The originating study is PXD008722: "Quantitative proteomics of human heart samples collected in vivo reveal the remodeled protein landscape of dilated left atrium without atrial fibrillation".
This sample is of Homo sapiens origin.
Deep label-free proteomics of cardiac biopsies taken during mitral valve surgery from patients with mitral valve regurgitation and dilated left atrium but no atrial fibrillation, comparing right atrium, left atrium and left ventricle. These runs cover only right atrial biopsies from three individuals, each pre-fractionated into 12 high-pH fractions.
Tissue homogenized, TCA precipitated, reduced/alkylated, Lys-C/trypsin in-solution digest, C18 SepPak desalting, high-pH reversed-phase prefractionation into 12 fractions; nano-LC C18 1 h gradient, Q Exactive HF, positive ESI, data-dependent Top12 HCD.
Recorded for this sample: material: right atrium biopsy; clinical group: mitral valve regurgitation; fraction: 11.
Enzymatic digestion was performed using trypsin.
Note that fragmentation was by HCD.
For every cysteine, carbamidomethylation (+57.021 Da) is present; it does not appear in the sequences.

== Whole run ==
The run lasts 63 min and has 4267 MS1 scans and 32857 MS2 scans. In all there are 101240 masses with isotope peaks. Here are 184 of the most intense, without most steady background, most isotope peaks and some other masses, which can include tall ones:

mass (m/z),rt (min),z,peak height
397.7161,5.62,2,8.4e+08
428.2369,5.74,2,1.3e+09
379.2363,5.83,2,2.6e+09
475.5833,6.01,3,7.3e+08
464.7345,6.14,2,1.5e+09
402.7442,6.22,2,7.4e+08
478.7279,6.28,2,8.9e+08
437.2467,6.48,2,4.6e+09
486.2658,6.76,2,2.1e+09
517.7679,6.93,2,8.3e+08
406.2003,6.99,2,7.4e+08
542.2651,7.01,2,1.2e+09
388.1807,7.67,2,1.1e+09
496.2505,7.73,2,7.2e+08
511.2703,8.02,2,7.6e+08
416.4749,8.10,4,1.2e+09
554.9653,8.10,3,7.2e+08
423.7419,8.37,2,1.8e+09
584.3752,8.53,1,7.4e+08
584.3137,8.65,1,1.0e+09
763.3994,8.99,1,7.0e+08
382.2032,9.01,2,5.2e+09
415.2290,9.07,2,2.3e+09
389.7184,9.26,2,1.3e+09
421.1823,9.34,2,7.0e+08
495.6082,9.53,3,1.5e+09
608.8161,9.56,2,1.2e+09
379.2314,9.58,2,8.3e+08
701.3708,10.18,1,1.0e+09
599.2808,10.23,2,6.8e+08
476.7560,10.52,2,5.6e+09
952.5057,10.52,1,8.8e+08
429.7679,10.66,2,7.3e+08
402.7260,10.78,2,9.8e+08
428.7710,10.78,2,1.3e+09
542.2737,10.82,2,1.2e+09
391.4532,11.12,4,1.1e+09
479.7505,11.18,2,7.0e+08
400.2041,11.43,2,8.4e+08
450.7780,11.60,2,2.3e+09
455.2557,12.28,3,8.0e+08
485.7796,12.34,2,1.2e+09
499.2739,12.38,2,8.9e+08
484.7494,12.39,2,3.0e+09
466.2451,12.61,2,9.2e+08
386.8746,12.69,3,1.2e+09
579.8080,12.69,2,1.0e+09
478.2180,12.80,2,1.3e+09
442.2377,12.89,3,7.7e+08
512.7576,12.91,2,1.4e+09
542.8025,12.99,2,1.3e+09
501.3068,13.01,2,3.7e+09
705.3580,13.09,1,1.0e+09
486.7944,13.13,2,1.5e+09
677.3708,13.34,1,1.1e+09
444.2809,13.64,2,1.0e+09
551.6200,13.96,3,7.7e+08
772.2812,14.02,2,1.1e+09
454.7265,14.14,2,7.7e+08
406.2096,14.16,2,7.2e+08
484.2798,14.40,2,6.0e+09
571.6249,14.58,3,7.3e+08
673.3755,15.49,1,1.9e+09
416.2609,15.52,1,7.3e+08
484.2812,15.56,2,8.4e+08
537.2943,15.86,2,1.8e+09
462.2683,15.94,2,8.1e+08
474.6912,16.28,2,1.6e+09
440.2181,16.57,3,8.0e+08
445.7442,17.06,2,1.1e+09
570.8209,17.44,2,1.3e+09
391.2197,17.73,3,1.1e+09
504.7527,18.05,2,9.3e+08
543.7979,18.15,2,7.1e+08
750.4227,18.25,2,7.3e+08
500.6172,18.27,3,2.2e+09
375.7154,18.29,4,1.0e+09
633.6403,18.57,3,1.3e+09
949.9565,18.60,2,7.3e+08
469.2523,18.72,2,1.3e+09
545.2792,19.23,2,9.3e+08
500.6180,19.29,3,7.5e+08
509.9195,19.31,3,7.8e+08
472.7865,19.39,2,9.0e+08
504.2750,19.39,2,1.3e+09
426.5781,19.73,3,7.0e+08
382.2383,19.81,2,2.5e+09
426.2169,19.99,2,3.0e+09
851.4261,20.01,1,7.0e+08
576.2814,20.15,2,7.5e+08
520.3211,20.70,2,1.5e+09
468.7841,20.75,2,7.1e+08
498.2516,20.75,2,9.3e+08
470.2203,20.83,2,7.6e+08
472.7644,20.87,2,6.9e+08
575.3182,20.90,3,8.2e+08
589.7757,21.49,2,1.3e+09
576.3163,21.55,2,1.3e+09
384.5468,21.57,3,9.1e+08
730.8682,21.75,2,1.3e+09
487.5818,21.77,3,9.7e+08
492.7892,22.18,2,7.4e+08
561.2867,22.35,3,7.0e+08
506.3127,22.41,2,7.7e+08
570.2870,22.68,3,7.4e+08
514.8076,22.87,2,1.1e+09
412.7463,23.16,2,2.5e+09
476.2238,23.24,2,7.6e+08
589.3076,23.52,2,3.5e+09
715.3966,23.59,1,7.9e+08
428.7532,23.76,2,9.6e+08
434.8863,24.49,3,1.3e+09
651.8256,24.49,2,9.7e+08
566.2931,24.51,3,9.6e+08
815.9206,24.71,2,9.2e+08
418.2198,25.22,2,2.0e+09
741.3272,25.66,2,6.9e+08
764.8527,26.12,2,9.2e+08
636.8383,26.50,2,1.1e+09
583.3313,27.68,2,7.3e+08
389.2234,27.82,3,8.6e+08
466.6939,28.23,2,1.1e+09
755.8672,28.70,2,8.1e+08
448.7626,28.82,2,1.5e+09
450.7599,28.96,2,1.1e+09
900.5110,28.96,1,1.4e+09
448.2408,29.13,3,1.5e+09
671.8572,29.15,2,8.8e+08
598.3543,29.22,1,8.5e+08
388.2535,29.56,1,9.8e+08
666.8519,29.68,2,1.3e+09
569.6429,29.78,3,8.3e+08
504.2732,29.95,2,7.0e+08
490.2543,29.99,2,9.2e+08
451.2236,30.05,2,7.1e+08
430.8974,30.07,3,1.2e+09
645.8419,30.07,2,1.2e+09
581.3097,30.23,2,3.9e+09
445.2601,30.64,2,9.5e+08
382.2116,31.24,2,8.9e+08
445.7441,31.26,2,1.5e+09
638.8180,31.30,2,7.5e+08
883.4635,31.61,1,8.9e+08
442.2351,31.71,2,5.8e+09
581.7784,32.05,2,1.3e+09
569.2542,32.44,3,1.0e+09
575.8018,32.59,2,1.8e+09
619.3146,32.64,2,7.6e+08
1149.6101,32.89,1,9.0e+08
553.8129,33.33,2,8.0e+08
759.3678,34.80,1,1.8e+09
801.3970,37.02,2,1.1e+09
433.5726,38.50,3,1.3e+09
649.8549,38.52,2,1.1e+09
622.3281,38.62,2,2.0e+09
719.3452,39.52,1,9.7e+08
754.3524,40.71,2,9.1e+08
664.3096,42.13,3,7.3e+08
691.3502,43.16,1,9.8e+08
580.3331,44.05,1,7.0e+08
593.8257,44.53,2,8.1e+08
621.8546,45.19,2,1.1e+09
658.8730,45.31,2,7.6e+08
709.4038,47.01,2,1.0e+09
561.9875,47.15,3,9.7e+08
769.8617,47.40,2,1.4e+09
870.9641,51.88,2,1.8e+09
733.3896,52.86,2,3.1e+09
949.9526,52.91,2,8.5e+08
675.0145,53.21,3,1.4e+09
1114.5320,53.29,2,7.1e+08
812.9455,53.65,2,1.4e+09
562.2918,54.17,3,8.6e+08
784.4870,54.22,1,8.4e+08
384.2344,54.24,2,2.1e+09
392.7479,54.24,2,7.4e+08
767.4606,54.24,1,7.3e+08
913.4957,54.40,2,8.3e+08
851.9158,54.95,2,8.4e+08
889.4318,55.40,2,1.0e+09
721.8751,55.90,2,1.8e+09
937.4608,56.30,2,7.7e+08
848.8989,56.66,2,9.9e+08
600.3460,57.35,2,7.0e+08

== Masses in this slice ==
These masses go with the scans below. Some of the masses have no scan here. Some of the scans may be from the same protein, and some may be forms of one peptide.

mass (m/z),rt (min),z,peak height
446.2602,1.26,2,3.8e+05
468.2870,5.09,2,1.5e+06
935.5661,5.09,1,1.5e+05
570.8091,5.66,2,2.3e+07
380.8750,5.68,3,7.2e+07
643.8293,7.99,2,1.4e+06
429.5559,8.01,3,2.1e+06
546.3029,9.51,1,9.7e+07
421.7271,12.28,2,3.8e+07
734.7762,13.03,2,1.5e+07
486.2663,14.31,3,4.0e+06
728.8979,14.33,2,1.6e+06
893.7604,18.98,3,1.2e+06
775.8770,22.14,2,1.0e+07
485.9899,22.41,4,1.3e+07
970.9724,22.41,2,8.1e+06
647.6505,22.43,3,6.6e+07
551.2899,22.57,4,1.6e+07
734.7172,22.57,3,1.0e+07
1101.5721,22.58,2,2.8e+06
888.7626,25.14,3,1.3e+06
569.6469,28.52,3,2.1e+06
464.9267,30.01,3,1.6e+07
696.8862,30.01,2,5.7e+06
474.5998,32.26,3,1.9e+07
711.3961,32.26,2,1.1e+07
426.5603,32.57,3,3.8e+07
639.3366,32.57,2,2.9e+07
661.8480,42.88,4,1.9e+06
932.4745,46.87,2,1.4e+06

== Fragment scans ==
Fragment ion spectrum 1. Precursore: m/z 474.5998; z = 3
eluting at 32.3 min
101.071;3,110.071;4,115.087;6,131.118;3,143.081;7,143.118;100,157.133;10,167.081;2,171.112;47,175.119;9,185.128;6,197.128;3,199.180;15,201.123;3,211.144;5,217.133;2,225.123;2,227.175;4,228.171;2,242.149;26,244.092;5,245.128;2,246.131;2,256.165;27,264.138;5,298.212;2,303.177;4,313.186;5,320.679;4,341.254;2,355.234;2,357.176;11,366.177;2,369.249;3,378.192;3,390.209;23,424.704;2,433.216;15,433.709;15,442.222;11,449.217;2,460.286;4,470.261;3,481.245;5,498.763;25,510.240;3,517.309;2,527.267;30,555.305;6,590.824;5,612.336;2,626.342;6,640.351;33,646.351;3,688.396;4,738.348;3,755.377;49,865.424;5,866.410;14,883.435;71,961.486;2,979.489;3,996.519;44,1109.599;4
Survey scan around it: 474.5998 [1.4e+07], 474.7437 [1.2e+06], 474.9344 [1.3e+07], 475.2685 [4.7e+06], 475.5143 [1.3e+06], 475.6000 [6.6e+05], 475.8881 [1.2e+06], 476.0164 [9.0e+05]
Fragment matches: 175.119 y1 +R; 303.177 y2 +Q; 390.209 y3 +S; 527.267 y4 +H; 264.138 y4^2; 640.351 y5 +I; 320.679 y5^2; 755.377 y6 +D; 378.192 y6^2; 883.435 y7 +Q; 442.222 y7^2; 996.519 y8 +I; 498.763 y8^2; 1109.599 y9 +I; 555.305 y9^2; 590.824 y10^2 +A; 626.342 y11^2 +A; 171.112 b2 +AV; 242.149 b3 +A; 313.186 b4 +A; 510.240 y4-NH3; 738.348 y6-NH3; 865.424 y7-H2O; 866.410 y7-NH3; 433.216 y7-H2O^2; 433.709 y7-NH3^2; 979.489 y8-NH3; 143.118 a2; 115.087 internal-AA-CO; 143.081 internal-AA; 157.133 internal-AI-CO; 185.128 internal-AI; 199.180 internal-II-CO; 227.175 internal-II; 244.092 internal-QD; 256.165 internal-AAI; 298.212 internal-AII; 355.234 internal-IIQ; 357.176 internal-IQD; 366.177 internal-DIH; 369.249 internal-AAII; 470.261 internal-IIQD; 101.071 Q immonium; 110.071 H immonium
Proposed sequence: AVAAIIQDIHSQR
Probability: 99%

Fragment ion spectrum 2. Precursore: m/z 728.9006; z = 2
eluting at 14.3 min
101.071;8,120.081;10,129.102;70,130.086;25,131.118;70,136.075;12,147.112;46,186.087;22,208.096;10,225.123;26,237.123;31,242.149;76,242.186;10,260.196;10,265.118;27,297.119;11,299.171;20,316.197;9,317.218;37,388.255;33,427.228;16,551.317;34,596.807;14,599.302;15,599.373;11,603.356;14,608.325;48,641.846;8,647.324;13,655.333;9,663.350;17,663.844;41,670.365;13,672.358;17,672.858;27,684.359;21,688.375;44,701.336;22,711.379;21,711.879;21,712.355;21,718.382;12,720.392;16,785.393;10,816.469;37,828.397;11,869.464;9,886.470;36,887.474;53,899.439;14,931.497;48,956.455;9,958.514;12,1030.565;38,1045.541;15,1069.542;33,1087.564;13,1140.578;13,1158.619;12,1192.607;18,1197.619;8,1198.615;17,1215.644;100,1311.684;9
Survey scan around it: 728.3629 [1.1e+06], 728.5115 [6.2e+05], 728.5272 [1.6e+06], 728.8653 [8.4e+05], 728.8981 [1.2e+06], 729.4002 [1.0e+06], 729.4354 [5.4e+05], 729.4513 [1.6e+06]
Fragment matches: 147.112 y1 +K; 260.196 y2 +L; 317.218 y3 +G; 388.255 y4 +A; 551.317 y5 +Y; 688.375 y6 +H; 816.469 y7 +K; 931.497 y8 +D; 1030.565 y9 +V; 1158.619 y10 +Q; 1215.644 y11 +G; 608.325 y11^2; 672.358 y12^2 +Q; 242.149 b2 +LQ; 299.171 b3 +G; 427.228 b4 +Q; 1069.542 b9; 1140.578 b10 +A; 599.302 b11^2 +G; 129.102 y1-H2O; 130.086 y1-NH3; 242.186 y2-H2O; 1198.615 y11-NH3; 663.350 y12-H2O^2; 663.844 y12-NH3^2; 225.123 b2-NH3; 186.087 internal-QG; 101.071 Q immonium; 136.075 Y immonium; 672.858 y12^2 13C
Proposed sequence: LQGQVDKHYAGLK
Probability: 99%

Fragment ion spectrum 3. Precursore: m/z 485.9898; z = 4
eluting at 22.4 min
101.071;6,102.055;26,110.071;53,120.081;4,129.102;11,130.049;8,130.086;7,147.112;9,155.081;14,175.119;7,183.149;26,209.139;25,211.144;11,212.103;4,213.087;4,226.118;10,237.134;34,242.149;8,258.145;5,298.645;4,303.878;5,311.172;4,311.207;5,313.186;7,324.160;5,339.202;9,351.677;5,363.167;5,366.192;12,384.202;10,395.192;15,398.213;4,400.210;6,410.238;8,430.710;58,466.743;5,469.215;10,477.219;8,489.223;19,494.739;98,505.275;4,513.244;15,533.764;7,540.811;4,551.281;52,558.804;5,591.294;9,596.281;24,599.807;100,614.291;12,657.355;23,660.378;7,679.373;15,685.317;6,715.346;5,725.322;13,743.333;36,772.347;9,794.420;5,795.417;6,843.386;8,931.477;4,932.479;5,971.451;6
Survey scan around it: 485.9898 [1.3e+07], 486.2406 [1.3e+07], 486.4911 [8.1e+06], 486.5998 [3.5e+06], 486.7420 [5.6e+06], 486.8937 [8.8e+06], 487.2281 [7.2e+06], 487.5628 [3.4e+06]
Fragment matches: 175.119 y1 +R; 489.223 y4 +PCG; 351.677 y6^2 +GR; 395.192 y7^2 +S; 430.710 y8^2 +A; 494.739 y9^2 +Q; 551.281 y10^2 +L; 599.807 y11^2 +P; 400.210 y11^3; 237.134 b2 +HV; 384.202 b3 +F; 513.244 b4 +E; 614.291 b5 +T; 743.333 b6 +E; 685.317 y6-NH3; 772.347 y7-NH3; 843.386 y8-NH3; 971.451 y9-NH3; 591.294 y11-NH3^2; 366.192 b3-H2O; 596.281 b5-H2O; 298.645 b5-H2O^2; 725.322 b6-H2O; 363.167 b6-H2O^2; 209.139 a2; 183.149 internal-PL-CO; 211.144 internal-PL; 242.149 internal-LQ; 313.186 internal-LQA; 339.202 internal-PLQ; 398.213 internal-SGRP; 410.238 internal-PLQA; 101.071 Q immonium; 102.055 E immonium; 110.071 H immonium; 120.081 F immonium
Proposed sequence: HVFETEPLQASGRPCGR
Probability: 99%

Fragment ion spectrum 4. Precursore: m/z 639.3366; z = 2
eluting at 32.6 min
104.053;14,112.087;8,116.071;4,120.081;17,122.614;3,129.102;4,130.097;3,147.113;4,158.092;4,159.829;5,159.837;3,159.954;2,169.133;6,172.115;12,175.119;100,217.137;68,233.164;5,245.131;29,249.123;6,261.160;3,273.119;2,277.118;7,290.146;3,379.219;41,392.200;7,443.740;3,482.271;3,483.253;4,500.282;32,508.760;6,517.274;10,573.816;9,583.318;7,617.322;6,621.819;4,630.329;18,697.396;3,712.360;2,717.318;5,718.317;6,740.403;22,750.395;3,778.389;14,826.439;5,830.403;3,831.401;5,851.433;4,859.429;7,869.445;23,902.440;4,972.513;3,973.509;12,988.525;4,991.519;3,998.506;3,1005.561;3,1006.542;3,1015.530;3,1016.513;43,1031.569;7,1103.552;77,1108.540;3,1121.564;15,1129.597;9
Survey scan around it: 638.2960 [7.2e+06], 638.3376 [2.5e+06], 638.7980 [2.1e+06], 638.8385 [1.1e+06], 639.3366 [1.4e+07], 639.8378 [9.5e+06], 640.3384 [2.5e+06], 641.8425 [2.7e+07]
Fragment matches: 175.119 y1 +R; 290.146 y2 +D; 500.282 y4 +PL; 379.219 y6^2 +TR; 443.740 y7^2 +E; 517.274 y8^2 +F; 573.816 y9^2 +L; 245.131 b2 +ML; 392.200 b3 +F; 778.389 b6 +ETR; 988.525 b8 +PL; 1103.552 b9 +D; 158.092 y1-NH3; 273.119 y2-NH3; 482.271 y4-H2O; 483.253 y4-NH3; 740.403 y6-NH3; 869.445 y7-NH3; 1015.530 y8-H2O; 1016.513 y8-NH3; 508.760 y8-NH3^2; 1129.597 y9-NH3; 217.137 a2; 750.395 a6; 630.329 prec-H2O^2; 233.164 internal-LF-CO; 249.123 internal-FE-CO; 261.160 internal-LF; 277.118 internal-FE; 104.053 M immonium; 112.087 R-NH3 immonium; 120.081 F immonium
Proposed sequence: MLFETRPLDR
Probability: 99%

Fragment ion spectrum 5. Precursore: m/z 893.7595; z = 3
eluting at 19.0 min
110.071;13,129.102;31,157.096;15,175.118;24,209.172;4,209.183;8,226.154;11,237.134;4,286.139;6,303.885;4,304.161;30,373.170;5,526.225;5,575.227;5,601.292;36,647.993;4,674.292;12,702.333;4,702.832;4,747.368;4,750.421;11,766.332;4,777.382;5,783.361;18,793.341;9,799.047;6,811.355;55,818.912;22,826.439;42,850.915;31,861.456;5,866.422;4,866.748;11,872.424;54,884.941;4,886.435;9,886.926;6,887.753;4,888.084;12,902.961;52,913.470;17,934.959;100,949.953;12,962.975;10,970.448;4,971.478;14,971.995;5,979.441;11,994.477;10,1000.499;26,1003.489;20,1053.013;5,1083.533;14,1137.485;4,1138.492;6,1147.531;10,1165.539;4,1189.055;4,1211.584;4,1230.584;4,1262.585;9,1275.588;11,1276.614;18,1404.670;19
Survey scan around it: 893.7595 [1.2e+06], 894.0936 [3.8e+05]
Fragment matches: 175.118 y1 +R; 304.161 y2 +E; 601.292 y5 +PAE; 826.439 y7 +PK; 913.470 y8 +S; 1000.499 y9 +S; 1147.531 y10 +M[Oxidation]; 1275.588 y11 +Q; 702.333 y12^2 +Q; 850.915 y15^2 +PTV; 886.435 y16^2 +A; 934.959 y17^2 +P; 1003.489 y18^2 +H; 1053.013 y19^2 +V; 157.096 b2 +GV; 286.139 b3 +E; 373.170 b4 +S; 575.227 b6 +SD; 674.292 b7 +V; 811.355 b8 +H; 979.441 b10 +PA; 1276.614 b13 +PTV; 1404.670 b14 +Q; 702.832 b14^2; 1083.533 y10-CH4SO; 818.912 y15-CH4SO^2; 902.961 y17-CH4SO^2; 994.477 y18-H2O^2; 1189.055 y22-NH3^2; 793.341 b8-H2O; 129.102 a2; 783.361 a8; 872.424 prec-CH4SO^3; 887.753 prec-H2O^3; 888.084 prec-NH3^3; 226.154 internal-PK; 237.134 internal-VH; 110.071 H immonium
Proposed sequence: GVESSDVHPAPTVQQM[Oxidation]SSPKPAEER
Probability: 99%

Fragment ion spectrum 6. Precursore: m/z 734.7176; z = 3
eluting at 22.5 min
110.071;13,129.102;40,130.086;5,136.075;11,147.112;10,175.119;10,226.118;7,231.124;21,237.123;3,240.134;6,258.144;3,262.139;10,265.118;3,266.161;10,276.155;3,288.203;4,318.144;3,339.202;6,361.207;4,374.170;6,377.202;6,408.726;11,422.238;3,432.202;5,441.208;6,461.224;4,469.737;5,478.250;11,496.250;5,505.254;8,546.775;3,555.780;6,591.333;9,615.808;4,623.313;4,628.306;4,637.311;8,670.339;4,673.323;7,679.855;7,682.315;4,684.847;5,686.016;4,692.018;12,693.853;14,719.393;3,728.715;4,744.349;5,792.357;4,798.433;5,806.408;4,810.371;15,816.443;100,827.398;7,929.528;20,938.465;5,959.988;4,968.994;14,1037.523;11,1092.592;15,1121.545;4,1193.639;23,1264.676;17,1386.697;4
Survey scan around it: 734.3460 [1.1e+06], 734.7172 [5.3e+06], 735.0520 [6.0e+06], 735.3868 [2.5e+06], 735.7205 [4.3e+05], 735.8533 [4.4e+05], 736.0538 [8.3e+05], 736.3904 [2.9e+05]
Fragment matches: 147.112 y1 +K; 276.155 y2 +E; 377.202 y3 +T; 478.250 y4 +T; 591.333 y5 +L; 719.393 y6 +Q; 816.443 y7 +P; 408.726 y7^2; 929.528 y8 +L; 1092.592 y9 +Y; 1193.639 y10 +T; 1264.676 y11 +A; 968.994 y17^2; 1037.523 y18^2 +H; 692.018 y18^3; 266.161 b2 +KH; 682.315 b6; 810.371 b7 +Q; 938.465 b8 +K; 469.737 b8^2; 505.254 b9^2 +A; 555.780 b10^2 +T; 637.311 b11^2 +Y; 1386.697 b12 +L; 693.853 b12^2; 806.408 b14^2 +PQ; 129.102 y1-H2O; 130.086 y1-NH3; 258.144 y2-H2O; 461.224 y4-NH3; 798.433 y7-H2O; 959.988 y17-H2O^2; 792.357 b7-H2O; 496.250 b9-H2O^2; 546.775 b10-H2O^2; 628.306 b11-H2O^2; 684.847 b12-H2O^2; 728.715 prec-H2O^3; 226.118 internal-PQ; 237.123 internal-TY-CO; 265.118 internal-TY; 339.202 internal-LPQ; 670.339 internal-PQLTTE; 110.071 H immonium; 136.075 Y immonium
Proposed sequence: KHGTEEQKATYLPQLTTEK
Probability: 99%

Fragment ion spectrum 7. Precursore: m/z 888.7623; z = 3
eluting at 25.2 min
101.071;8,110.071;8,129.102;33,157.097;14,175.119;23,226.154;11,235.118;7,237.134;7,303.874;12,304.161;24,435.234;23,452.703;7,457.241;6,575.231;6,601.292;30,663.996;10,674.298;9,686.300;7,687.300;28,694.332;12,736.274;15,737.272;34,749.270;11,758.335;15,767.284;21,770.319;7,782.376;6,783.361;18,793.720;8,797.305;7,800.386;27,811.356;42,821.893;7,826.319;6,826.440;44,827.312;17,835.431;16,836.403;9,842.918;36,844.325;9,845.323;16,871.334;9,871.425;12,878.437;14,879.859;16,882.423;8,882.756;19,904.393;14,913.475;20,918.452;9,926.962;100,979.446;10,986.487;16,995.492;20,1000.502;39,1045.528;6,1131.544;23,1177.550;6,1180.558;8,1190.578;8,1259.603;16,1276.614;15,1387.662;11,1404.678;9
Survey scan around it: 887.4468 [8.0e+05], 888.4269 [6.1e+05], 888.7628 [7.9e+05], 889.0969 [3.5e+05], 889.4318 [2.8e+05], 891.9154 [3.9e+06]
Fragment matches: 175.119 y1 +R; 304.161 y2 +E; 601.292 y5 +PAE; 826.440 y7 +PK; 913.475 y8 +S; 457.241 y8^2; 1000.502 y9 +S; 1131.544 y10 +M; 1259.603 y11 +Q; 1387.662 y12 +Q; 694.332 y12^2; 842.918 y15^2 +PTV; 878.437 y16^2 +A; 926.962 y17^2 +P; 995.492 y18^2 +H; 836.403 y23^3; 157.097 b2 +GV; 575.231 b6; 674.298 b7 +V; 811.356 b8 +H; 979.446 b10 +PA; 1177.550 b12 +PT; 1276.614 b13 +V; 1404.678 b14 +Q; 1180.558 b23^2; 918.452 y17-NH3^2; 986.487 y18-H2O^2; 129.102 a2; 783.361 a8; 882.423 prec-H2O^3; 882.756 prec-NH3^3; 226.154 internal-PK; 235.118 internal-HP; 237.134 internal-VH; 101.071 Q immonium; 110.071 H immonium
Proposed sequence: GVESSDVHPAPTVQQMSSPKPAEER at M+1
Probability: 99%

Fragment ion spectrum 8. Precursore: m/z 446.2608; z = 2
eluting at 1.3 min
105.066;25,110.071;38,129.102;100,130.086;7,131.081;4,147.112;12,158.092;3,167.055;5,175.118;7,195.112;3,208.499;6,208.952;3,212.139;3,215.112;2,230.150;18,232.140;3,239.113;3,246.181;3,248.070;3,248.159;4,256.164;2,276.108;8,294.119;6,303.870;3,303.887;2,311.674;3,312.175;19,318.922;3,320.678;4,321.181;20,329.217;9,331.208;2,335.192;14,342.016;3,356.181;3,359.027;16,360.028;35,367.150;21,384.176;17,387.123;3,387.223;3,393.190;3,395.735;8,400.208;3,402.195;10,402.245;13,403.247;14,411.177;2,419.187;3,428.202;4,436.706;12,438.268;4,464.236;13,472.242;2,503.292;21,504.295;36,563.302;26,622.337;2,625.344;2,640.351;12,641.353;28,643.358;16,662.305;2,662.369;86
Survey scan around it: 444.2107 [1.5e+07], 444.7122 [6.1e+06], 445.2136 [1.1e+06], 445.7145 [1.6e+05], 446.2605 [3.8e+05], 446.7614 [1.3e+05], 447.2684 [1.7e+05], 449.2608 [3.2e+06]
Fragment matches: 147.112 y1 +K; 248.159 y2 +T; 335.192 y3 +S; 464.236 y4 +E; 563.302 y5 +V; 662.369 y6 +V; 395.735 y7^2 +K; 230.150 b2 +TK; 329.217 b3 +V; 129.102 y1-H2O; 130.086 y1-NH3; 387.223 y7-NH3^2; 212.139 b2-H2O
Proposed sequence: TKVVESTK
Probability: 99%

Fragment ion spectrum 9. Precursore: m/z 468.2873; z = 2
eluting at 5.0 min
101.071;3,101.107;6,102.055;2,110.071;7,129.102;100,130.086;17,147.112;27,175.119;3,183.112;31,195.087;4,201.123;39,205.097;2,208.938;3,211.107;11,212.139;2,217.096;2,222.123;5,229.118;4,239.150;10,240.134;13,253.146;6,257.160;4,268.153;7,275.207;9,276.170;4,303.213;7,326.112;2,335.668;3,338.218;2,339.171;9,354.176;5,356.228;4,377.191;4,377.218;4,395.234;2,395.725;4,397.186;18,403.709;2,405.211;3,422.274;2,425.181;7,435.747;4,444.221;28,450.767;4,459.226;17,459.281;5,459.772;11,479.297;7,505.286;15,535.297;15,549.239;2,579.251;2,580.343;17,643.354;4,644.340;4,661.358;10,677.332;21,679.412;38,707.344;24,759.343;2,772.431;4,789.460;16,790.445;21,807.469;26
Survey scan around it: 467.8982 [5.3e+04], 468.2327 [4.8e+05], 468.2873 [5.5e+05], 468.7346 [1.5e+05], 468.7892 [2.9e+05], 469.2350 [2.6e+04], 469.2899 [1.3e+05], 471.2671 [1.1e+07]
Fragment matches: 147.112 y1 +K; 275.207 y2 +K; 422.274 y3 +F; 479.297 y4 +G; 580.343 y5 +T; 679.412 y6 +V; 807.469 y7 +Q; 257.160 b2 +KQ; 356.228 b3 +V; 789.460 b7; 395.234 b7^2; 129.102 y1-H2O; 130.086 y1-NH3; 790.445 y7-NH3; 395.725 y7-NH3^2; 239.150 b2-H2O; 240.134 b2-NH3; 338.218 b3-H2O; 643.354 b6-H2O; 644.340 b6-NH3; 772.431 b7-NH3; 101.107 a1; 459.281 prec-H2O^2; 459.772 prec-NH3^2; 405.211 internal-VTGF; 101.071 Q immonium
Proposed sequence: KQVTGFKK
Probability: 99%

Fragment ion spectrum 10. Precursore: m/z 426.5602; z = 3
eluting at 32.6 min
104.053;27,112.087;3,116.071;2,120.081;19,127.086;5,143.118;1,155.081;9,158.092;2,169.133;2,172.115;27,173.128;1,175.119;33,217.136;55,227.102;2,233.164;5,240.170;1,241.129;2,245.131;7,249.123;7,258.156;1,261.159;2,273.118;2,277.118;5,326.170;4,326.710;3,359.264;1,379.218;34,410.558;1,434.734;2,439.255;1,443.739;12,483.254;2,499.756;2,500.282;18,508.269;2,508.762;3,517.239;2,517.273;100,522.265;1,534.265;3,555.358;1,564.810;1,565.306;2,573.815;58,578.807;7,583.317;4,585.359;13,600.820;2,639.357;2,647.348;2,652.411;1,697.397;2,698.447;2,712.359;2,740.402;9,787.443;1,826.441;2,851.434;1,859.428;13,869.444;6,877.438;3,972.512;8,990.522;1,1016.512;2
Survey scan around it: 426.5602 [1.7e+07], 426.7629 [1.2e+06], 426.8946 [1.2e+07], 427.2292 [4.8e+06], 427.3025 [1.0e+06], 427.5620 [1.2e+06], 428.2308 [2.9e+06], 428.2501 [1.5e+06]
Same neutral mass as scan 4, in a different charge state and at about the same time. Recurring here: that scan's b2, y1, y4, y6^2, y7^2, y8^2 and y9^2.
Fragment matches: 175.119 y1 +R; 500.282 y4 +PLD; 379.218 y6^2 +TR; 443.739 y7^2 +E; 517.273 y8^2 +F; 573.815 y9^2 +L; 245.131 b2 +ML; 158.092 y1-NH3; 273.118 y2-NH3; 483.254 y4-NH3; 639.357 y5-NH3; 740.402 y6-NH3; 869.444 y7-NH3; 434.734 y7-H2O^2; 1016.512 y8-NH3; 508.269 y8-H2O^2; 508.762 y8-NH3^2; 564.810 y9-H2O^2; 565.306 y9-NH3^2; 217.136 a2; 233.164 internal-LF-CO; 249.123 internal-FE-CO; 258.156 internal-TR; 261.159 internal-LF; 277.118 internal-FE; 326.170 internal-PLD; 534.265 internal-FETR; 104.053 M immonium; 112.087 R-NH3 immonium; 120.081 F immonium
Proposed sequence: MLFETRPLDR
Probability: 99%

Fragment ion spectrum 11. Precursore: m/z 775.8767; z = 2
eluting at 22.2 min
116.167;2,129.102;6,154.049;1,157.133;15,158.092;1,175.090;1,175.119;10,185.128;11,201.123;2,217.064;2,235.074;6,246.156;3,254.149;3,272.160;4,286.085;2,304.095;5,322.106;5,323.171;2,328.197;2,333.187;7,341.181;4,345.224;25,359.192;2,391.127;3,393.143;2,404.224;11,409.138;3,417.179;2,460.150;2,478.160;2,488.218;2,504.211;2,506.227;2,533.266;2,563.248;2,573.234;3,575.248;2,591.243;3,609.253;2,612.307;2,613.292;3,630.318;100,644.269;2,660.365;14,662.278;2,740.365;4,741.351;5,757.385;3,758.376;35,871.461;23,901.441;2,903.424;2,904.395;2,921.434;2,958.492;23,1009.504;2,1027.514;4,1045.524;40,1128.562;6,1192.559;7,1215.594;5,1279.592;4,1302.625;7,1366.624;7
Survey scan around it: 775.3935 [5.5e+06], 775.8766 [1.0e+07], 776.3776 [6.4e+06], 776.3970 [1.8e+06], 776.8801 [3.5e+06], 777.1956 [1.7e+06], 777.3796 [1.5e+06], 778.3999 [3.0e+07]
Fragment matches: 175.119 y1 +R; 246.156 y2 +A; 333.187 y3 +S; 404.224 y4 +A; 533.266 y5 +E; 630.318 y6 +P; 758.376 y7 +Q; 871.461 y8 +L; 958.492 y9 +S; 1045.524 y10 +S; 1192.559 y11 +M[Oxidation]; 1279.592 y12 +S; 1366.624 y13 +S; 740.365 y14^2 +L; 185.128 b2 +AL; 272.160 b3 +S; 359.192 b4 +S; 506.227 b5 +M[Oxidation]; 921.434 b9; 158.092 y1-NH3; 612.307 y6-H2O; 613.292 y6-NH3; 741.351 y7-NH3; 1027.514 y10-H2O; 1128.562 y11-CH4SO; 1215.594 y12-CH4SO; 1302.625 y13-CH4SO; 254.149 b3-H2O; 341.181 b4-H2O; 488.218 b5-H2O; 575.248 b6-H2O; 662.278 b7-H2O; 903.424 b9-H2O; 157.133 a2; 201.123 internal-LS; 217.064 internal-SM[Oxidation]-H2O; 235.074 internal-SM[Oxidation]; 304.095 internal-SSM[Oxidation]-H2O; 322.106 internal-SSM[Oxidation]; 409.138 internal-SSM[Oxidation]S
Proposed sequence: ALSSM[Oxidation]SSLQPEASAR
Probability: 99%

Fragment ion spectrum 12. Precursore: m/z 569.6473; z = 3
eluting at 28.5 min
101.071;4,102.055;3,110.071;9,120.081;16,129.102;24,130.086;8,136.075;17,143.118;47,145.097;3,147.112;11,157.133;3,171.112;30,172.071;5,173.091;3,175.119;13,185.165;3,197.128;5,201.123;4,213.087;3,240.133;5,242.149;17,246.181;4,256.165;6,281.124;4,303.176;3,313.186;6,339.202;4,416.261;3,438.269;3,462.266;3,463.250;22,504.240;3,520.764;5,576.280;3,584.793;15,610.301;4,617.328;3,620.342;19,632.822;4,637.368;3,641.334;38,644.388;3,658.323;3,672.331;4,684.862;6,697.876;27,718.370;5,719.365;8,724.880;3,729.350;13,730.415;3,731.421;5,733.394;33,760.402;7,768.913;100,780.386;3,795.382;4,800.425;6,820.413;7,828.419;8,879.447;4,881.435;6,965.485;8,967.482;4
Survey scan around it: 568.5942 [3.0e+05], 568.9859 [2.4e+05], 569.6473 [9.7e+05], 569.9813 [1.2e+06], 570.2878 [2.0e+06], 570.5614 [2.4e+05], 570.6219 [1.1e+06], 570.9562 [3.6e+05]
Against scan 1, this peptide measures about 285.14 Da heavier. Recurring here: scan 1's b2, b3, b4 and y1. Shifted by that mass, divided by the ion's charge: scan 1's y5^2 to 463.250 (y7^2 here), y6^2 to 520.764 (y8^2 here), y7^2 to 584.793 (y9^2 here), y8^2 to 641.334 (y10^2 here), y9^2 to 697.876 (y11^2 here).
Fragment matches: 175.119 y1 +R; 463.250 y7^2; 520.764 y8^2 +D; 584.793 y9^2 +Q; 641.334 y10^2 +I; 697.876 y11^2 +I; 733.394 y12^2 +A; 768.913 y13^2 +A; 171.112 b2 +AV; 242.149 b3 +A; 313.186 b4 +A; 658.323 y5-NH3; 795.382 y6-NH3; 576.280 y9-NH3^2; 632.822 y10-NH3^2; 724.880 y12-NH3^2; 760.402 y13-NH3^2; 143.118 a2; 256.165 internal-AAI; 101.071 Q immonium; 102.055 E immonium; 110.071 H immonium
Proposed sequence: AVAAIIQDIHSQRER
Probability: 99%

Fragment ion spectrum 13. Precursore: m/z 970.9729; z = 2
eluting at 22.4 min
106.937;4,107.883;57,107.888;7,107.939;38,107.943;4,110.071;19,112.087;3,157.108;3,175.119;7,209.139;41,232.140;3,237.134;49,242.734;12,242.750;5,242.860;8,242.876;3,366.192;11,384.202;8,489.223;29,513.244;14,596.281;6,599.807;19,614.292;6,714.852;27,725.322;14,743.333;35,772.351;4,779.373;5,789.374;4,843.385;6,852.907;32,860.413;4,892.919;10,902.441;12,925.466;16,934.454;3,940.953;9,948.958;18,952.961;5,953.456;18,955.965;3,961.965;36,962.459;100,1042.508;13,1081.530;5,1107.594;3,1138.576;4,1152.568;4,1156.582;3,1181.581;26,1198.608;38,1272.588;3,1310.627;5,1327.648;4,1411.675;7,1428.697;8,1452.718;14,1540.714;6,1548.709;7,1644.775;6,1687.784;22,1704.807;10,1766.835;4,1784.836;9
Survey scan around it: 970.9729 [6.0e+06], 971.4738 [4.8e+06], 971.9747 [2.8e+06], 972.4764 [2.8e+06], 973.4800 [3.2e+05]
The same neutral mass as scan 3, in a different charge state and at about the same time. The peaks in common include scan 3's b2, b3, b4, b5, b6, y1, y4 and y11^2.
Fragment matches: 175.119 y1 +R; 232.140 y2 +G; 489.223 y4 +PC; 789.374 y7 +SGR; 860.413 y8 +A; 1198.608 y11 +PLQ; 599.807 y11^2; 1327.648 y12 +E; 1428.697 y13 +T; 714.852 y13^2; 779.373 y14^2 +E; 1704.807 y15 +F; 852.907 y15^2; 902.441 y16^2 +V; 237.134 b2 +HV; 384.202 b3 +F; 513.244 b4 +E; 614.292 b5 +T; 743.333 b6 +E; 1081.530 b9 +PLQ; 1152.568 b10 +A; 1452.718 b13 +SGR; 1766.835 b16 +PCG; 157.108 y1-H2O; 772.351 y7-NH3; 843.385 y8-NH3; 1181.581 y11-NH3; 1310.627 y12-NH3; 1411.675 y13-NH3; 1540.714 y14-NH3; 1687.784 y15-NH3; 366.192 b3-H2O; 596.281 b5-H2O; 725.322 b6-H2O; 209.139 a2; 961.965 prec-H2O^2; 962.459 prec-NH3^2; 110.071 H immonium; 112.087 R-NH3 immonium
Proposed sequence: HVFETEPLQASGRPCGR
Probability: 99%

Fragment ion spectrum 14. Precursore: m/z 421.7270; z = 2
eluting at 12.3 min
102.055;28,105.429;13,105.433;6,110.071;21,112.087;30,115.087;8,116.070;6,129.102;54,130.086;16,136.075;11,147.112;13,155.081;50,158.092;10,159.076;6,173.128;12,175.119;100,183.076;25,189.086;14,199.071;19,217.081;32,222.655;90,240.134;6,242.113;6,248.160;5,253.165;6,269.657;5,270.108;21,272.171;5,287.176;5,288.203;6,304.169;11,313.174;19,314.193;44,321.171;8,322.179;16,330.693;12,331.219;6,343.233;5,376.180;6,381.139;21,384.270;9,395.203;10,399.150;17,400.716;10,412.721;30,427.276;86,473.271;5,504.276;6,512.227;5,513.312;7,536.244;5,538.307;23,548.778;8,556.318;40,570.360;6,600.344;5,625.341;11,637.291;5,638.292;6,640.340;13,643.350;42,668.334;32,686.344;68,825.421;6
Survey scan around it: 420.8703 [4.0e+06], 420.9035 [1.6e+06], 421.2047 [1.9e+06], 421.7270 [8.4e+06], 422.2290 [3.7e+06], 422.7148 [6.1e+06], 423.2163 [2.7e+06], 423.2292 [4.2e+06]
Fragment matches: 175.119 y1 +R; 331.219 y2 +R; 287.176 y4^2 +EL; 330.693 y5^2 +S; 183.076 b2 +[Gln->pyro-Glu]-QA; 270.108 b3 +S; 399.150 b4 +E; 668.334 b6 +LR; 158.092 y1-NH3; 314.193 y2-NH3; 427.276 y3-NH3; 556.318 y4-NH3; 643.350 y5-NH3; 322.179 y5-NH3^2; 381.139 b4-H2O; 155.081 a2; 242.113 a3; 640.340 a6; 412.721 prec-H2O^2; 159.076 internal-AS; 189.086 internal-SE-CO; 199.071 internal-SE-H2O; 217.081 internal-SE; 102.055 E immonium; 112.087 R-NH3 immonium
Proposed sequence: [Gln->pyro-Glu]-QASELRR
Probability: 98%

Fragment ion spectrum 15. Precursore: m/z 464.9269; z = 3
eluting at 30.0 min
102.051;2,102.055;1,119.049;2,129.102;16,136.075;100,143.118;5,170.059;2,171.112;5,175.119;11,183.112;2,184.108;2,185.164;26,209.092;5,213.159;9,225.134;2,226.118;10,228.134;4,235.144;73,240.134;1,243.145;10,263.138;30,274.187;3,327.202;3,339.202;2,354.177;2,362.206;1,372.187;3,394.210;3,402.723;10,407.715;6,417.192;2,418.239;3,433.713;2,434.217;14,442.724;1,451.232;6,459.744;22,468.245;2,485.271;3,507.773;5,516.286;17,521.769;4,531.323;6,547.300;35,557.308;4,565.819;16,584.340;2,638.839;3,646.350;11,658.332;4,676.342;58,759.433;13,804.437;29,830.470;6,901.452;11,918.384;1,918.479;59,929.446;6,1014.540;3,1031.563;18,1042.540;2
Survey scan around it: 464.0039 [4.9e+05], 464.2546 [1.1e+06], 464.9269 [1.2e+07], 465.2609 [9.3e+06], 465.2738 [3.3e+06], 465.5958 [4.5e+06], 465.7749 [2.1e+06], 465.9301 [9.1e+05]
Fragment matches: 175.119 y1 +R; 274.187 y2 +V; 434.217 y3 +C; 547.300 y4 +I; 676.342 y5 +E; 804.437 y6 +K; 402.723 y6^2; 918.479 y7 +N; 459.744 y7^2; 1031.563 y8 +I; 516.286 y8^2; 565.819 y9^2 +V; 263.138 b2 +VY; 362.206 b3 +V; 417.192 y3-NH3; 658.332 y5-H2O; 394.210 y6-NH3^2; 901.452 y7-NH3; 451.232 y7-NH3^2; 1014.540 y8-NH3; 507.773 y8-NH3^2; 557.308 y9-NH3^2; 638.839 y10-NH3^2; 235.144 a2; 185.164 internal-VI-CO; 213.159 internal-VI; 228.134 internal-IN; 243.145 internal-NK; 327.202 internal-VIN; 354.177 internal-NKE-H2O; 372.187 internal-NKE; 485.271 internal-INKE; 102.055 E immonium; 136.075 Y immonium
Proposed sequence: VYVINKEICVR
Probability: 99%

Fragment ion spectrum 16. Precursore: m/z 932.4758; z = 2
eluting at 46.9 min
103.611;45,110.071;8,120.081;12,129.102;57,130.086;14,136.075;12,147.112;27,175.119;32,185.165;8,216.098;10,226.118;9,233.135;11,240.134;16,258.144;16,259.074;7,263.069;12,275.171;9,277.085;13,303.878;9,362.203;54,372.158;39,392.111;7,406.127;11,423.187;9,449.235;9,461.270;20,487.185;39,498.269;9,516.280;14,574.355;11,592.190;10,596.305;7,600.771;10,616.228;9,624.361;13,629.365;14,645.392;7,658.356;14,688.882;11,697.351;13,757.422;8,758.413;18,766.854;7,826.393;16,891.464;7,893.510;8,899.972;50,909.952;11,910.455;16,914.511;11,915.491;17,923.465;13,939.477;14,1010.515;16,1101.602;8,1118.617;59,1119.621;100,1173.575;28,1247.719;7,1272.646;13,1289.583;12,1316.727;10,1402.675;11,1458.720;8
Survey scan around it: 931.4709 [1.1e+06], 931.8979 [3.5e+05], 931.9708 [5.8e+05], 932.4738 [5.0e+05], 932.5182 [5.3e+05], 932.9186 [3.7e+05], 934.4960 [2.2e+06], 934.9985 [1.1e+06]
Fragment matches: 147.112 y1 +K; 275.171 y2 +Q; 362.203 y3 +S; 461.270 y4 +V; 574.355 y5 +L; 645.392 y6 +A; 893.510 y8 +FT; 129.102 y1-H2O; 130.086 y1-NH3; 258.144 y2-NH3; 1101.602 y10-H2O; 923.465 prec-H2O^2; 120.081 F immonium
Proposed sequence: QLMDEKPQ[Deamidated]FTALVSQK
Probability: 70%
Next best: Q[Deamidated]LMDEKPQFTALVSQK, 20%
The peaks do not settle the modification site.

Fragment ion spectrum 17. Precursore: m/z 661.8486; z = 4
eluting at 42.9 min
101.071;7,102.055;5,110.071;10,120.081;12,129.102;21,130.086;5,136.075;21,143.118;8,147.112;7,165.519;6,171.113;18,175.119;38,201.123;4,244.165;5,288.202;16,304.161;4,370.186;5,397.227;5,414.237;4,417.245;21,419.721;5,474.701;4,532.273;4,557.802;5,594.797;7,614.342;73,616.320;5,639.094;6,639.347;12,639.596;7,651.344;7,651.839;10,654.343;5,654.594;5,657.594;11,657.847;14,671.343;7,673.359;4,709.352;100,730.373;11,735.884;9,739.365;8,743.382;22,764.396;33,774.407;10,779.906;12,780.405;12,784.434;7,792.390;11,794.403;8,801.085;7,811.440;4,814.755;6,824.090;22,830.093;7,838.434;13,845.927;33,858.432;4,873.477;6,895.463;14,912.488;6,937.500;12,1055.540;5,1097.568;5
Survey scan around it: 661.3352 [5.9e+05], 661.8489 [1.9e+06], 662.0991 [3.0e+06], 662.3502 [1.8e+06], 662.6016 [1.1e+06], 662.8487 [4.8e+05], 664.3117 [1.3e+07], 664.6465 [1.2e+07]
Fragment matches: 175.119 y1 +R; 304.161 y2 +E; 417.245 y3 +L; 532.273 y4 +D; 557.802 y9^2; 614.342 y10^2 +I; 735.884 y13^2 +GAD; 764.396 y14^2 +G; 845.927 y15^2 +Y; 895.463 y16^2 +V; 801.085 y21^3; 616.320 b11^2; 651.839 b12^2 +A; 709.352 b13^2 +D; 794.403 b15^2 +IG; 858.432 b16^2 +Q; 743.382 b20^3; 824.090 b22^3 +LE; 671.343 y5-NH3; 784.434 y6-NH3; 912.488 y7-NH3; 1097.568 y9-NH3; 739.365 b6-NH3; 370.186 b6-NH3^2; 838.434 b7-NH3; 419.721 b7-NH3^2; 937.500 b8-NH3; 657.594 prec-NH3^4; 143.118 internal-IG-CO; 171.113 internal-IG; 101.071 Q immonium; 102.055 E immonium; 136.075 Y immonium; 657.847 prec-NH3^4 13C
Proposed sequence: SRVRPCVVYGGADIGQQIRDLER
Probability: 99%

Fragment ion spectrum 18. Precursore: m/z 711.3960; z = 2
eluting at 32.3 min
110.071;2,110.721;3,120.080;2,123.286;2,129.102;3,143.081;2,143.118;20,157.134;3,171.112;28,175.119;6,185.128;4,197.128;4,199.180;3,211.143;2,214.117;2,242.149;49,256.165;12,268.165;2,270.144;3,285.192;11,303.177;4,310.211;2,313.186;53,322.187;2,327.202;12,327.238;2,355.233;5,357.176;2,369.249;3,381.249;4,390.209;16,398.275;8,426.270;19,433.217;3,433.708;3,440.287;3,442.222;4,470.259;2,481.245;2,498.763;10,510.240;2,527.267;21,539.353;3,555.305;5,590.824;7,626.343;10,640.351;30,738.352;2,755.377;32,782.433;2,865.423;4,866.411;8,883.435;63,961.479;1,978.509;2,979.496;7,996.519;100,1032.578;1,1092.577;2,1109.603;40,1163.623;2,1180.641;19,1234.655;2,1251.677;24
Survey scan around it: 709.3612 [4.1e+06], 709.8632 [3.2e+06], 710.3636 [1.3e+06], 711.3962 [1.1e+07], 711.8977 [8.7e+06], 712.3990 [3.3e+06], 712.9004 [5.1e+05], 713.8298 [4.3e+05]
The same neutral mass as scan 1, at another charge and at about the same time. The peaks in common include scan 1's y7, y7^2, y8, y8^2, y9, y9^2, y10^2 and y11^2.
Fragment matches: 175.119 y1 +R; 303.177 y2 +Q; 390.209 y3 +S; 527.267 y4 +H; 640.351 y5 +I; 755.377 y6 +D; 883.435 y7 +Q; 442.222 y7^2; 996.519 y8 +I; 498.763 y8^2; 1109.603 y9 +I; 555.305 y9^2; 1180.641 y10 +A; 590.824 y10^2; 1251.677 y11 +A; 626.343 y11^2; 171.112 b2 +AV; 242.149 b3 +A; 313.186 b4 +A; 426.270 b5 +I; 539.353 b6 +I; 782.433 b8 +QD; 1032.578 b10 +IH; 510.240 y4-NH3; 738.352 y6-NH3; 865.423 y7-H2O; 866.411 y7-NH3; 433.217 y7-H2O^2; 433.708 y7-NH3^2; 978.509 y8-H2O; 979.496 y8-NH3; 1092.577 y9-NH3; 1163.623 y10-NH3; 1234.655 y11-NH3; 143.118 a2; 285.192 a4; 398.275 a5; 143.081 internal-AA; 157.134 internal-AI-CO; 185.128 internal-AI; 256.165 internal-AAI; 355.233 internal-IIQ; 357.176 internal-IQD; 369.249 internal-AAII; 470.259 internal-IIQD; 110.071 H immonium
Proposed sequence: AVAAIIQDIHSQR
Probability: 99%

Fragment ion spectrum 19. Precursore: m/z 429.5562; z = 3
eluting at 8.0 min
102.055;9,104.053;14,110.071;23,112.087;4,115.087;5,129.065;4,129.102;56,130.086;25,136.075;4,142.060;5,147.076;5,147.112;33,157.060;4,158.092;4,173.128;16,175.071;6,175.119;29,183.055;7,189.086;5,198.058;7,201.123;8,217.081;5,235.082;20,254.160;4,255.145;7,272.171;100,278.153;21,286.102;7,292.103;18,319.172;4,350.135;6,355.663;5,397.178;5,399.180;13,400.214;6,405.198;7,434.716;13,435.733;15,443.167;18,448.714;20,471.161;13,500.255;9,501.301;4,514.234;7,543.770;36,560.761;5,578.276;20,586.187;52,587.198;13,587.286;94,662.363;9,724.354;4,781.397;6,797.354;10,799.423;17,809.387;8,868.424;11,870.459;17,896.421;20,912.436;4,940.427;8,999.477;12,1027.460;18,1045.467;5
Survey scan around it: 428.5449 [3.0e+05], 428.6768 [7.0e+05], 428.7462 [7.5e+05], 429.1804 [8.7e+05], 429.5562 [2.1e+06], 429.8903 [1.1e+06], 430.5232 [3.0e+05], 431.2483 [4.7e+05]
Fragment matches: 147.112 y1 +K; 278.153 y2 +M; 662.363 y5 +REV; 799.423 y6 +H; 400.214 y6^2; 870.459 y7 +A; 435.733 y7^2; 500.255 y8^2 +E; 543.770 y9^2 +S; 587.286 y10^2 +S; 201.123 b2 +IS; 781.397 b7; 129.102 y1-H2O; 130.086 y1-NH3; 578.276 y10-H2O^2; 173.128 a2; 102.055 E immonium; 104.053 M immonium; 110.071 H immonium; 112.087 R-NH3 immonium
Proposed sequence: ISSEAHREVMK
Probability: 99%

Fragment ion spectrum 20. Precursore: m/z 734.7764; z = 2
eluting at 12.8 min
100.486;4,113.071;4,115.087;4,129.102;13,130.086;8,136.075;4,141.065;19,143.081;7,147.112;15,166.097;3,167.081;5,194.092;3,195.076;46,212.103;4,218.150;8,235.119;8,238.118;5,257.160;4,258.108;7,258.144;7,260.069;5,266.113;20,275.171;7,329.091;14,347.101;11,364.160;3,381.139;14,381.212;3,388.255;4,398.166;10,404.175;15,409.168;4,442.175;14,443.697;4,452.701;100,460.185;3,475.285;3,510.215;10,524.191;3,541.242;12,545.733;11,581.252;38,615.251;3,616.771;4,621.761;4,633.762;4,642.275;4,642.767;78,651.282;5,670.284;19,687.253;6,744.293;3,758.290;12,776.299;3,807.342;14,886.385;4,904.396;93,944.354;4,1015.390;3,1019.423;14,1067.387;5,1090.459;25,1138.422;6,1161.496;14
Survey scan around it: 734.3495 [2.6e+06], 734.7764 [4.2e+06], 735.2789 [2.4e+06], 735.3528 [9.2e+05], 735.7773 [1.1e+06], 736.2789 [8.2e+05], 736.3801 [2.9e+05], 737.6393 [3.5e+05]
Fragment matches: nothing assigned
Proposed sequence: unassigned

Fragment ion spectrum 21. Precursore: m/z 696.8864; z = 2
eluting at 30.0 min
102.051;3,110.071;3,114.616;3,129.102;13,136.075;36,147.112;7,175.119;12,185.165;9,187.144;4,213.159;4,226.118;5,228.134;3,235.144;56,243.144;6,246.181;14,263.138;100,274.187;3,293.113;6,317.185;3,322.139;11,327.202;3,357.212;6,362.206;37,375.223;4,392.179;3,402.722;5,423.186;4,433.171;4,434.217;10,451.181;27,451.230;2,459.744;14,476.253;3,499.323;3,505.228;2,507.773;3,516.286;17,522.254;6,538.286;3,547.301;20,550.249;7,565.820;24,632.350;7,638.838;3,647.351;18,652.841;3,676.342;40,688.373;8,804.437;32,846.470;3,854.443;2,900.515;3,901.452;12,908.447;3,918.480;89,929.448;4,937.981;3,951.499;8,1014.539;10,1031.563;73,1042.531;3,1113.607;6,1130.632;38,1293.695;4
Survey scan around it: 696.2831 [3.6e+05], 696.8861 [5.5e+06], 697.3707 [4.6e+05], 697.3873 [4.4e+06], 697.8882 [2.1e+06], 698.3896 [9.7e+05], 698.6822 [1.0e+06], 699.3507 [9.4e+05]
Same neutral mass as scan 15, at another charge and at about the same time. Recurring here: that scan's y5, y6, y6^2, y7, y7^2, y8, y8^2 and y9^2.
Fragment matches: 175.119 y1 +R; 274.187 y2 +V; 434.217 y3 +C; 547.301 y4 +I; 676.342 y5 +E; 804.437 y6 +K; 402.722 y6^2; 918.480 y7 +N; 459.744 y7^2; 1031.563 y8 +I; 516.286 y8^2; 1130.632 y9 +V; 565.820 y9^2; 1293.695 y10 +Y; 647.351 y10^2; 263.138 b2 +VY; 362.206 b3 +V; 846.470 b7; 901.452 y7-NH3; 451.230 y7-NH3^2; 1014.539 y8-NH3; 507.773 y8-NH3^2; 1113.607 y9-NH3; 638.838 y10-NH3^2; 235.144 a2; 688.373 prec-NH3^2; 185.165 internal-VI-CO; 213.159 internal-VI; 228.134 internal-IN; 243.144 internal-NK; 327.202 internal-VIN; 136.075 Y immonium
Proposed sequence: VYVINKEICVR
Probability: 99%

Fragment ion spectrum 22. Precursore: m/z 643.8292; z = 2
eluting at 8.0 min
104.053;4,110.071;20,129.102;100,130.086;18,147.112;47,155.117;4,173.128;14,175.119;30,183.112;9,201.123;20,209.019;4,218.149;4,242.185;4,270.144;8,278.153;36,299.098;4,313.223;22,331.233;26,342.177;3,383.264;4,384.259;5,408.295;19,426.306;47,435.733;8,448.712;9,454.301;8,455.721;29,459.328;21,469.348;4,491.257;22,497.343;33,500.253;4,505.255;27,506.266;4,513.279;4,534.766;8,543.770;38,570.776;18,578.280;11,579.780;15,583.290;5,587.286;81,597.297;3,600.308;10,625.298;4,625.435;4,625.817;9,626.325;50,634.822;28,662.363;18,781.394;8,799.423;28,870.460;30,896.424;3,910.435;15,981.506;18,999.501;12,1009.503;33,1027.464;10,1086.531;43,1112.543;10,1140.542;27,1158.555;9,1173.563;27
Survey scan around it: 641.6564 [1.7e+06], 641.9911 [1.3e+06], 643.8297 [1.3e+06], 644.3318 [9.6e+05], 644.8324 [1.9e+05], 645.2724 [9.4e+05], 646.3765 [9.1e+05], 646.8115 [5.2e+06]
The same neutral mass as scan 19, at another charge and at about the same time. Shared peaks include scan 19's y2, y5, y6, y7, y7^2, y8^2, y9^2 and y10^2.
Fragment matches: 147.112 y1 +K; 278.153 y2 +M; 506.266 y4 +EV; 662.363 y5 +R; 799.423 y6 +H; 870.460 y7 +A; 435.733 y7^2; 999.501 y8 +E; 500.253 y8^2; 1086.531 y9 +S; 543.770 y9^2; 1173.563 y10 +S; 587.286 y10^2; 201.123 b2 +IS; 625.298 b6; 781.394 b7 +R; 910.435 b8 +E; 455.721 b8^2; 1009.503 b9 +V; 505.255 b9^2; 1140.542 b10 +M; 570.776 b10^2; 129.102 y1-H2O; 130.086 y1-NH3; 534.766 y9-H2O^2; 578.280 y10-H2O^2; 183.112 b2-H2O; 270.144 b3-H2O; 173.128 a2; 597.297 a6; 981.506 a9; 1112.543 a10; 634.822 prec-H2O^2; 104.053 M immonium; 110.071 H immonium
Proposed sequence: ISSEAHREVMK
Probability: 99%

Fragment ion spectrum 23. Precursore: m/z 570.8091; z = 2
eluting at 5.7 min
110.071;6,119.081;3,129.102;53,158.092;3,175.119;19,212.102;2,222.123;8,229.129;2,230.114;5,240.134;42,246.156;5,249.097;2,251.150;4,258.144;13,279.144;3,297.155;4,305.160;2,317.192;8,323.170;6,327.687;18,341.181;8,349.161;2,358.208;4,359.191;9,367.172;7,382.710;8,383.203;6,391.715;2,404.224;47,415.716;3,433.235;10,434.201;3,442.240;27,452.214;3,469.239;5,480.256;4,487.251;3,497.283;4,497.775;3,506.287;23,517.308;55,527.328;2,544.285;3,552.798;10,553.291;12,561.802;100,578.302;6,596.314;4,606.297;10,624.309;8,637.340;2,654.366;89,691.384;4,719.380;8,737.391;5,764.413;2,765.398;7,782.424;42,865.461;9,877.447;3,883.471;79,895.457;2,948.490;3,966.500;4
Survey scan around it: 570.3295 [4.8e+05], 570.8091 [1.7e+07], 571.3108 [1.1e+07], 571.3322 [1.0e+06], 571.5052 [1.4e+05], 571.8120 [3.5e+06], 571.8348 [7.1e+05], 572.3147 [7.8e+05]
Fragment matches: 175.119 y1 +R; 246.156 y2 +A; 317.192 y3 +A; 404.224 y4 +S; 517.308 y5 +L; 654.366 y6 +H; 327.687 y6^2; 782.424 y7 +Q; 391.715 y7^2; 883.471 y8 +T; 442.240 y8^2; 506.287 y9^2 +K; 258.144 b2 +EK; 359.191 b3 +T; 487.251 b4 +Q; 624.309 b5 +H; 737.391 b6 +L; 895.457 b8 +SA; 966.500 b9 +A; 158.092 y1-NH3; 229.129 y2-NH3; 637.340 y6-NH3; 764.413 y7-H2O; 765.398 y7-NH3; 382.710 y7-H2O^2; 383.203 y7-NH3^2; 865.461 y8-H2O; 433.235 y8-H2O^2; 497.283 y9-H2O^2; 497.775 y9-NH3^2; 240.134 b2-H2O; 341.181 b3-H2O; 469.239 b4-H2O; 606.297 b5-H2O; 719.380 b6-H2O; 877.447 b8-H2O; 948.490 b9-H2O; 596.314 a5; 561.802 prec-H2O^2; 212.102 internal-TQ-H2O; 230.114 internal-TQ; 251.150 internal-HL; 349.161 internal-TQH-H2O; 358.208 internal-KTQ; 367.172 internal-TQH; 480.256 internal-TQHL; 110.071 H immonium
Proposed sequence: EKTQHLSAAR
Probability: 99%

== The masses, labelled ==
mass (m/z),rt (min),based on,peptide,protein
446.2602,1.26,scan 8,TKVVESTK,SPTB
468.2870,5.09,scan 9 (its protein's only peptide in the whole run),KQVTGFKK,SNX18 (rests on one peptide)
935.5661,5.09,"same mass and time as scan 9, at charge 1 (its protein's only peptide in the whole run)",KQVTGFKK,SNX18 (rests on one peptide)
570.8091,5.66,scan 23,EKTQHLSAAR,SPTB
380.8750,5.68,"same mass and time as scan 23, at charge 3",EKTQHLSAAR,SPTB
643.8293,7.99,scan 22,ISSEAHREVMK,PEPD
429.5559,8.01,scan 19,ISSEAHREVMK,PEPD
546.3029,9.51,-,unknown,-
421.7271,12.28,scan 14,[Gln->pyro-Glu]-QASELRR,XIRP1
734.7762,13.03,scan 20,unknown,-
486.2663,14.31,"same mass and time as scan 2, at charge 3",LQGQVDKHYAGLK,SPTB
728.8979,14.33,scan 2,LQGQVDKHYAGLK,SPTB
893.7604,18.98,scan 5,GVESSDVHPAPTVQQM[Oxidation]SSPKPAEER,RBM20
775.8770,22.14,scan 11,ALSSM[Oxidation]SSLQPEASAR,XIRP1
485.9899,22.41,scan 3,HVFETEPLQASGRPCGR,XIRP1
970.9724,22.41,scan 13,HVFETEPLQASGRPCGR,XIRP1
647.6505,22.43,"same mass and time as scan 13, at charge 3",HVFETEPLQASGRPCGR,XIRP1
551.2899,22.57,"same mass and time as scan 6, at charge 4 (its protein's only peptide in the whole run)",KHGTEEQKATYLPQLTTEK,ACADSB (rests on one peptide)
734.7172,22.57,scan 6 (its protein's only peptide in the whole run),KHGTEEQKATYLPQLTTEK,ACADSB (rests on one peptide)
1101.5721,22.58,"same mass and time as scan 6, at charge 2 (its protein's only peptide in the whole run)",KHGTEEQKATYLPQLTTEK,ACADSB (rests on one peptide)
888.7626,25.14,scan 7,GVESSDVHPAPTVQQMSSPKPAEER at M+1,RBM20
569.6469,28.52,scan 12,AVAAIIQDIHSQRER,RBM20
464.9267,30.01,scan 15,VYVINKEICVR,MFAP2
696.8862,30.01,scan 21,VYVINKEICVR,MFAP2
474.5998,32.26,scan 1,AVAAIIQDIHSQR,RBM20
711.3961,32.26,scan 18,AVAAIIQDIHSQR,RBM20
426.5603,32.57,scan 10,MLFETRPLDR,XIRP1
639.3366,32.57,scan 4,MLFETRPLDR,XIRP1
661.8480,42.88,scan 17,SRVRPCVVYGGADIGQQIRDLER,DDX3X (or a close relative)
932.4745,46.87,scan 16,QLMDEKPQ[Deamidated]FTALVSQK (site uncertain),SPTB

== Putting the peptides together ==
- Scans 1, 5, 7, 12 and 18: 3 peptides of RNA-binding protein 20 (RBM20, Q5T481). These scans cover residues 605-619 and 1031-1055 of its 1227 residues.
- Scans 2, 8, 16 and 23: 4 peptides of Spectrin beta chain, erythrocytic (SPTB, P11277). These scans cover residues 974-981, 1338-1353, 1370-1379 and 1664-1676 of its 2137 residues.
- Scans 3, 4, 10, 11, 13 and 14: 4 peptides of Xin actin-binding repeat-containing protein 1 (XIRP1, Q702N8). These scans cover residues 50-56, 193-202, 661-677 and 1557-1571 of its 1843 residues.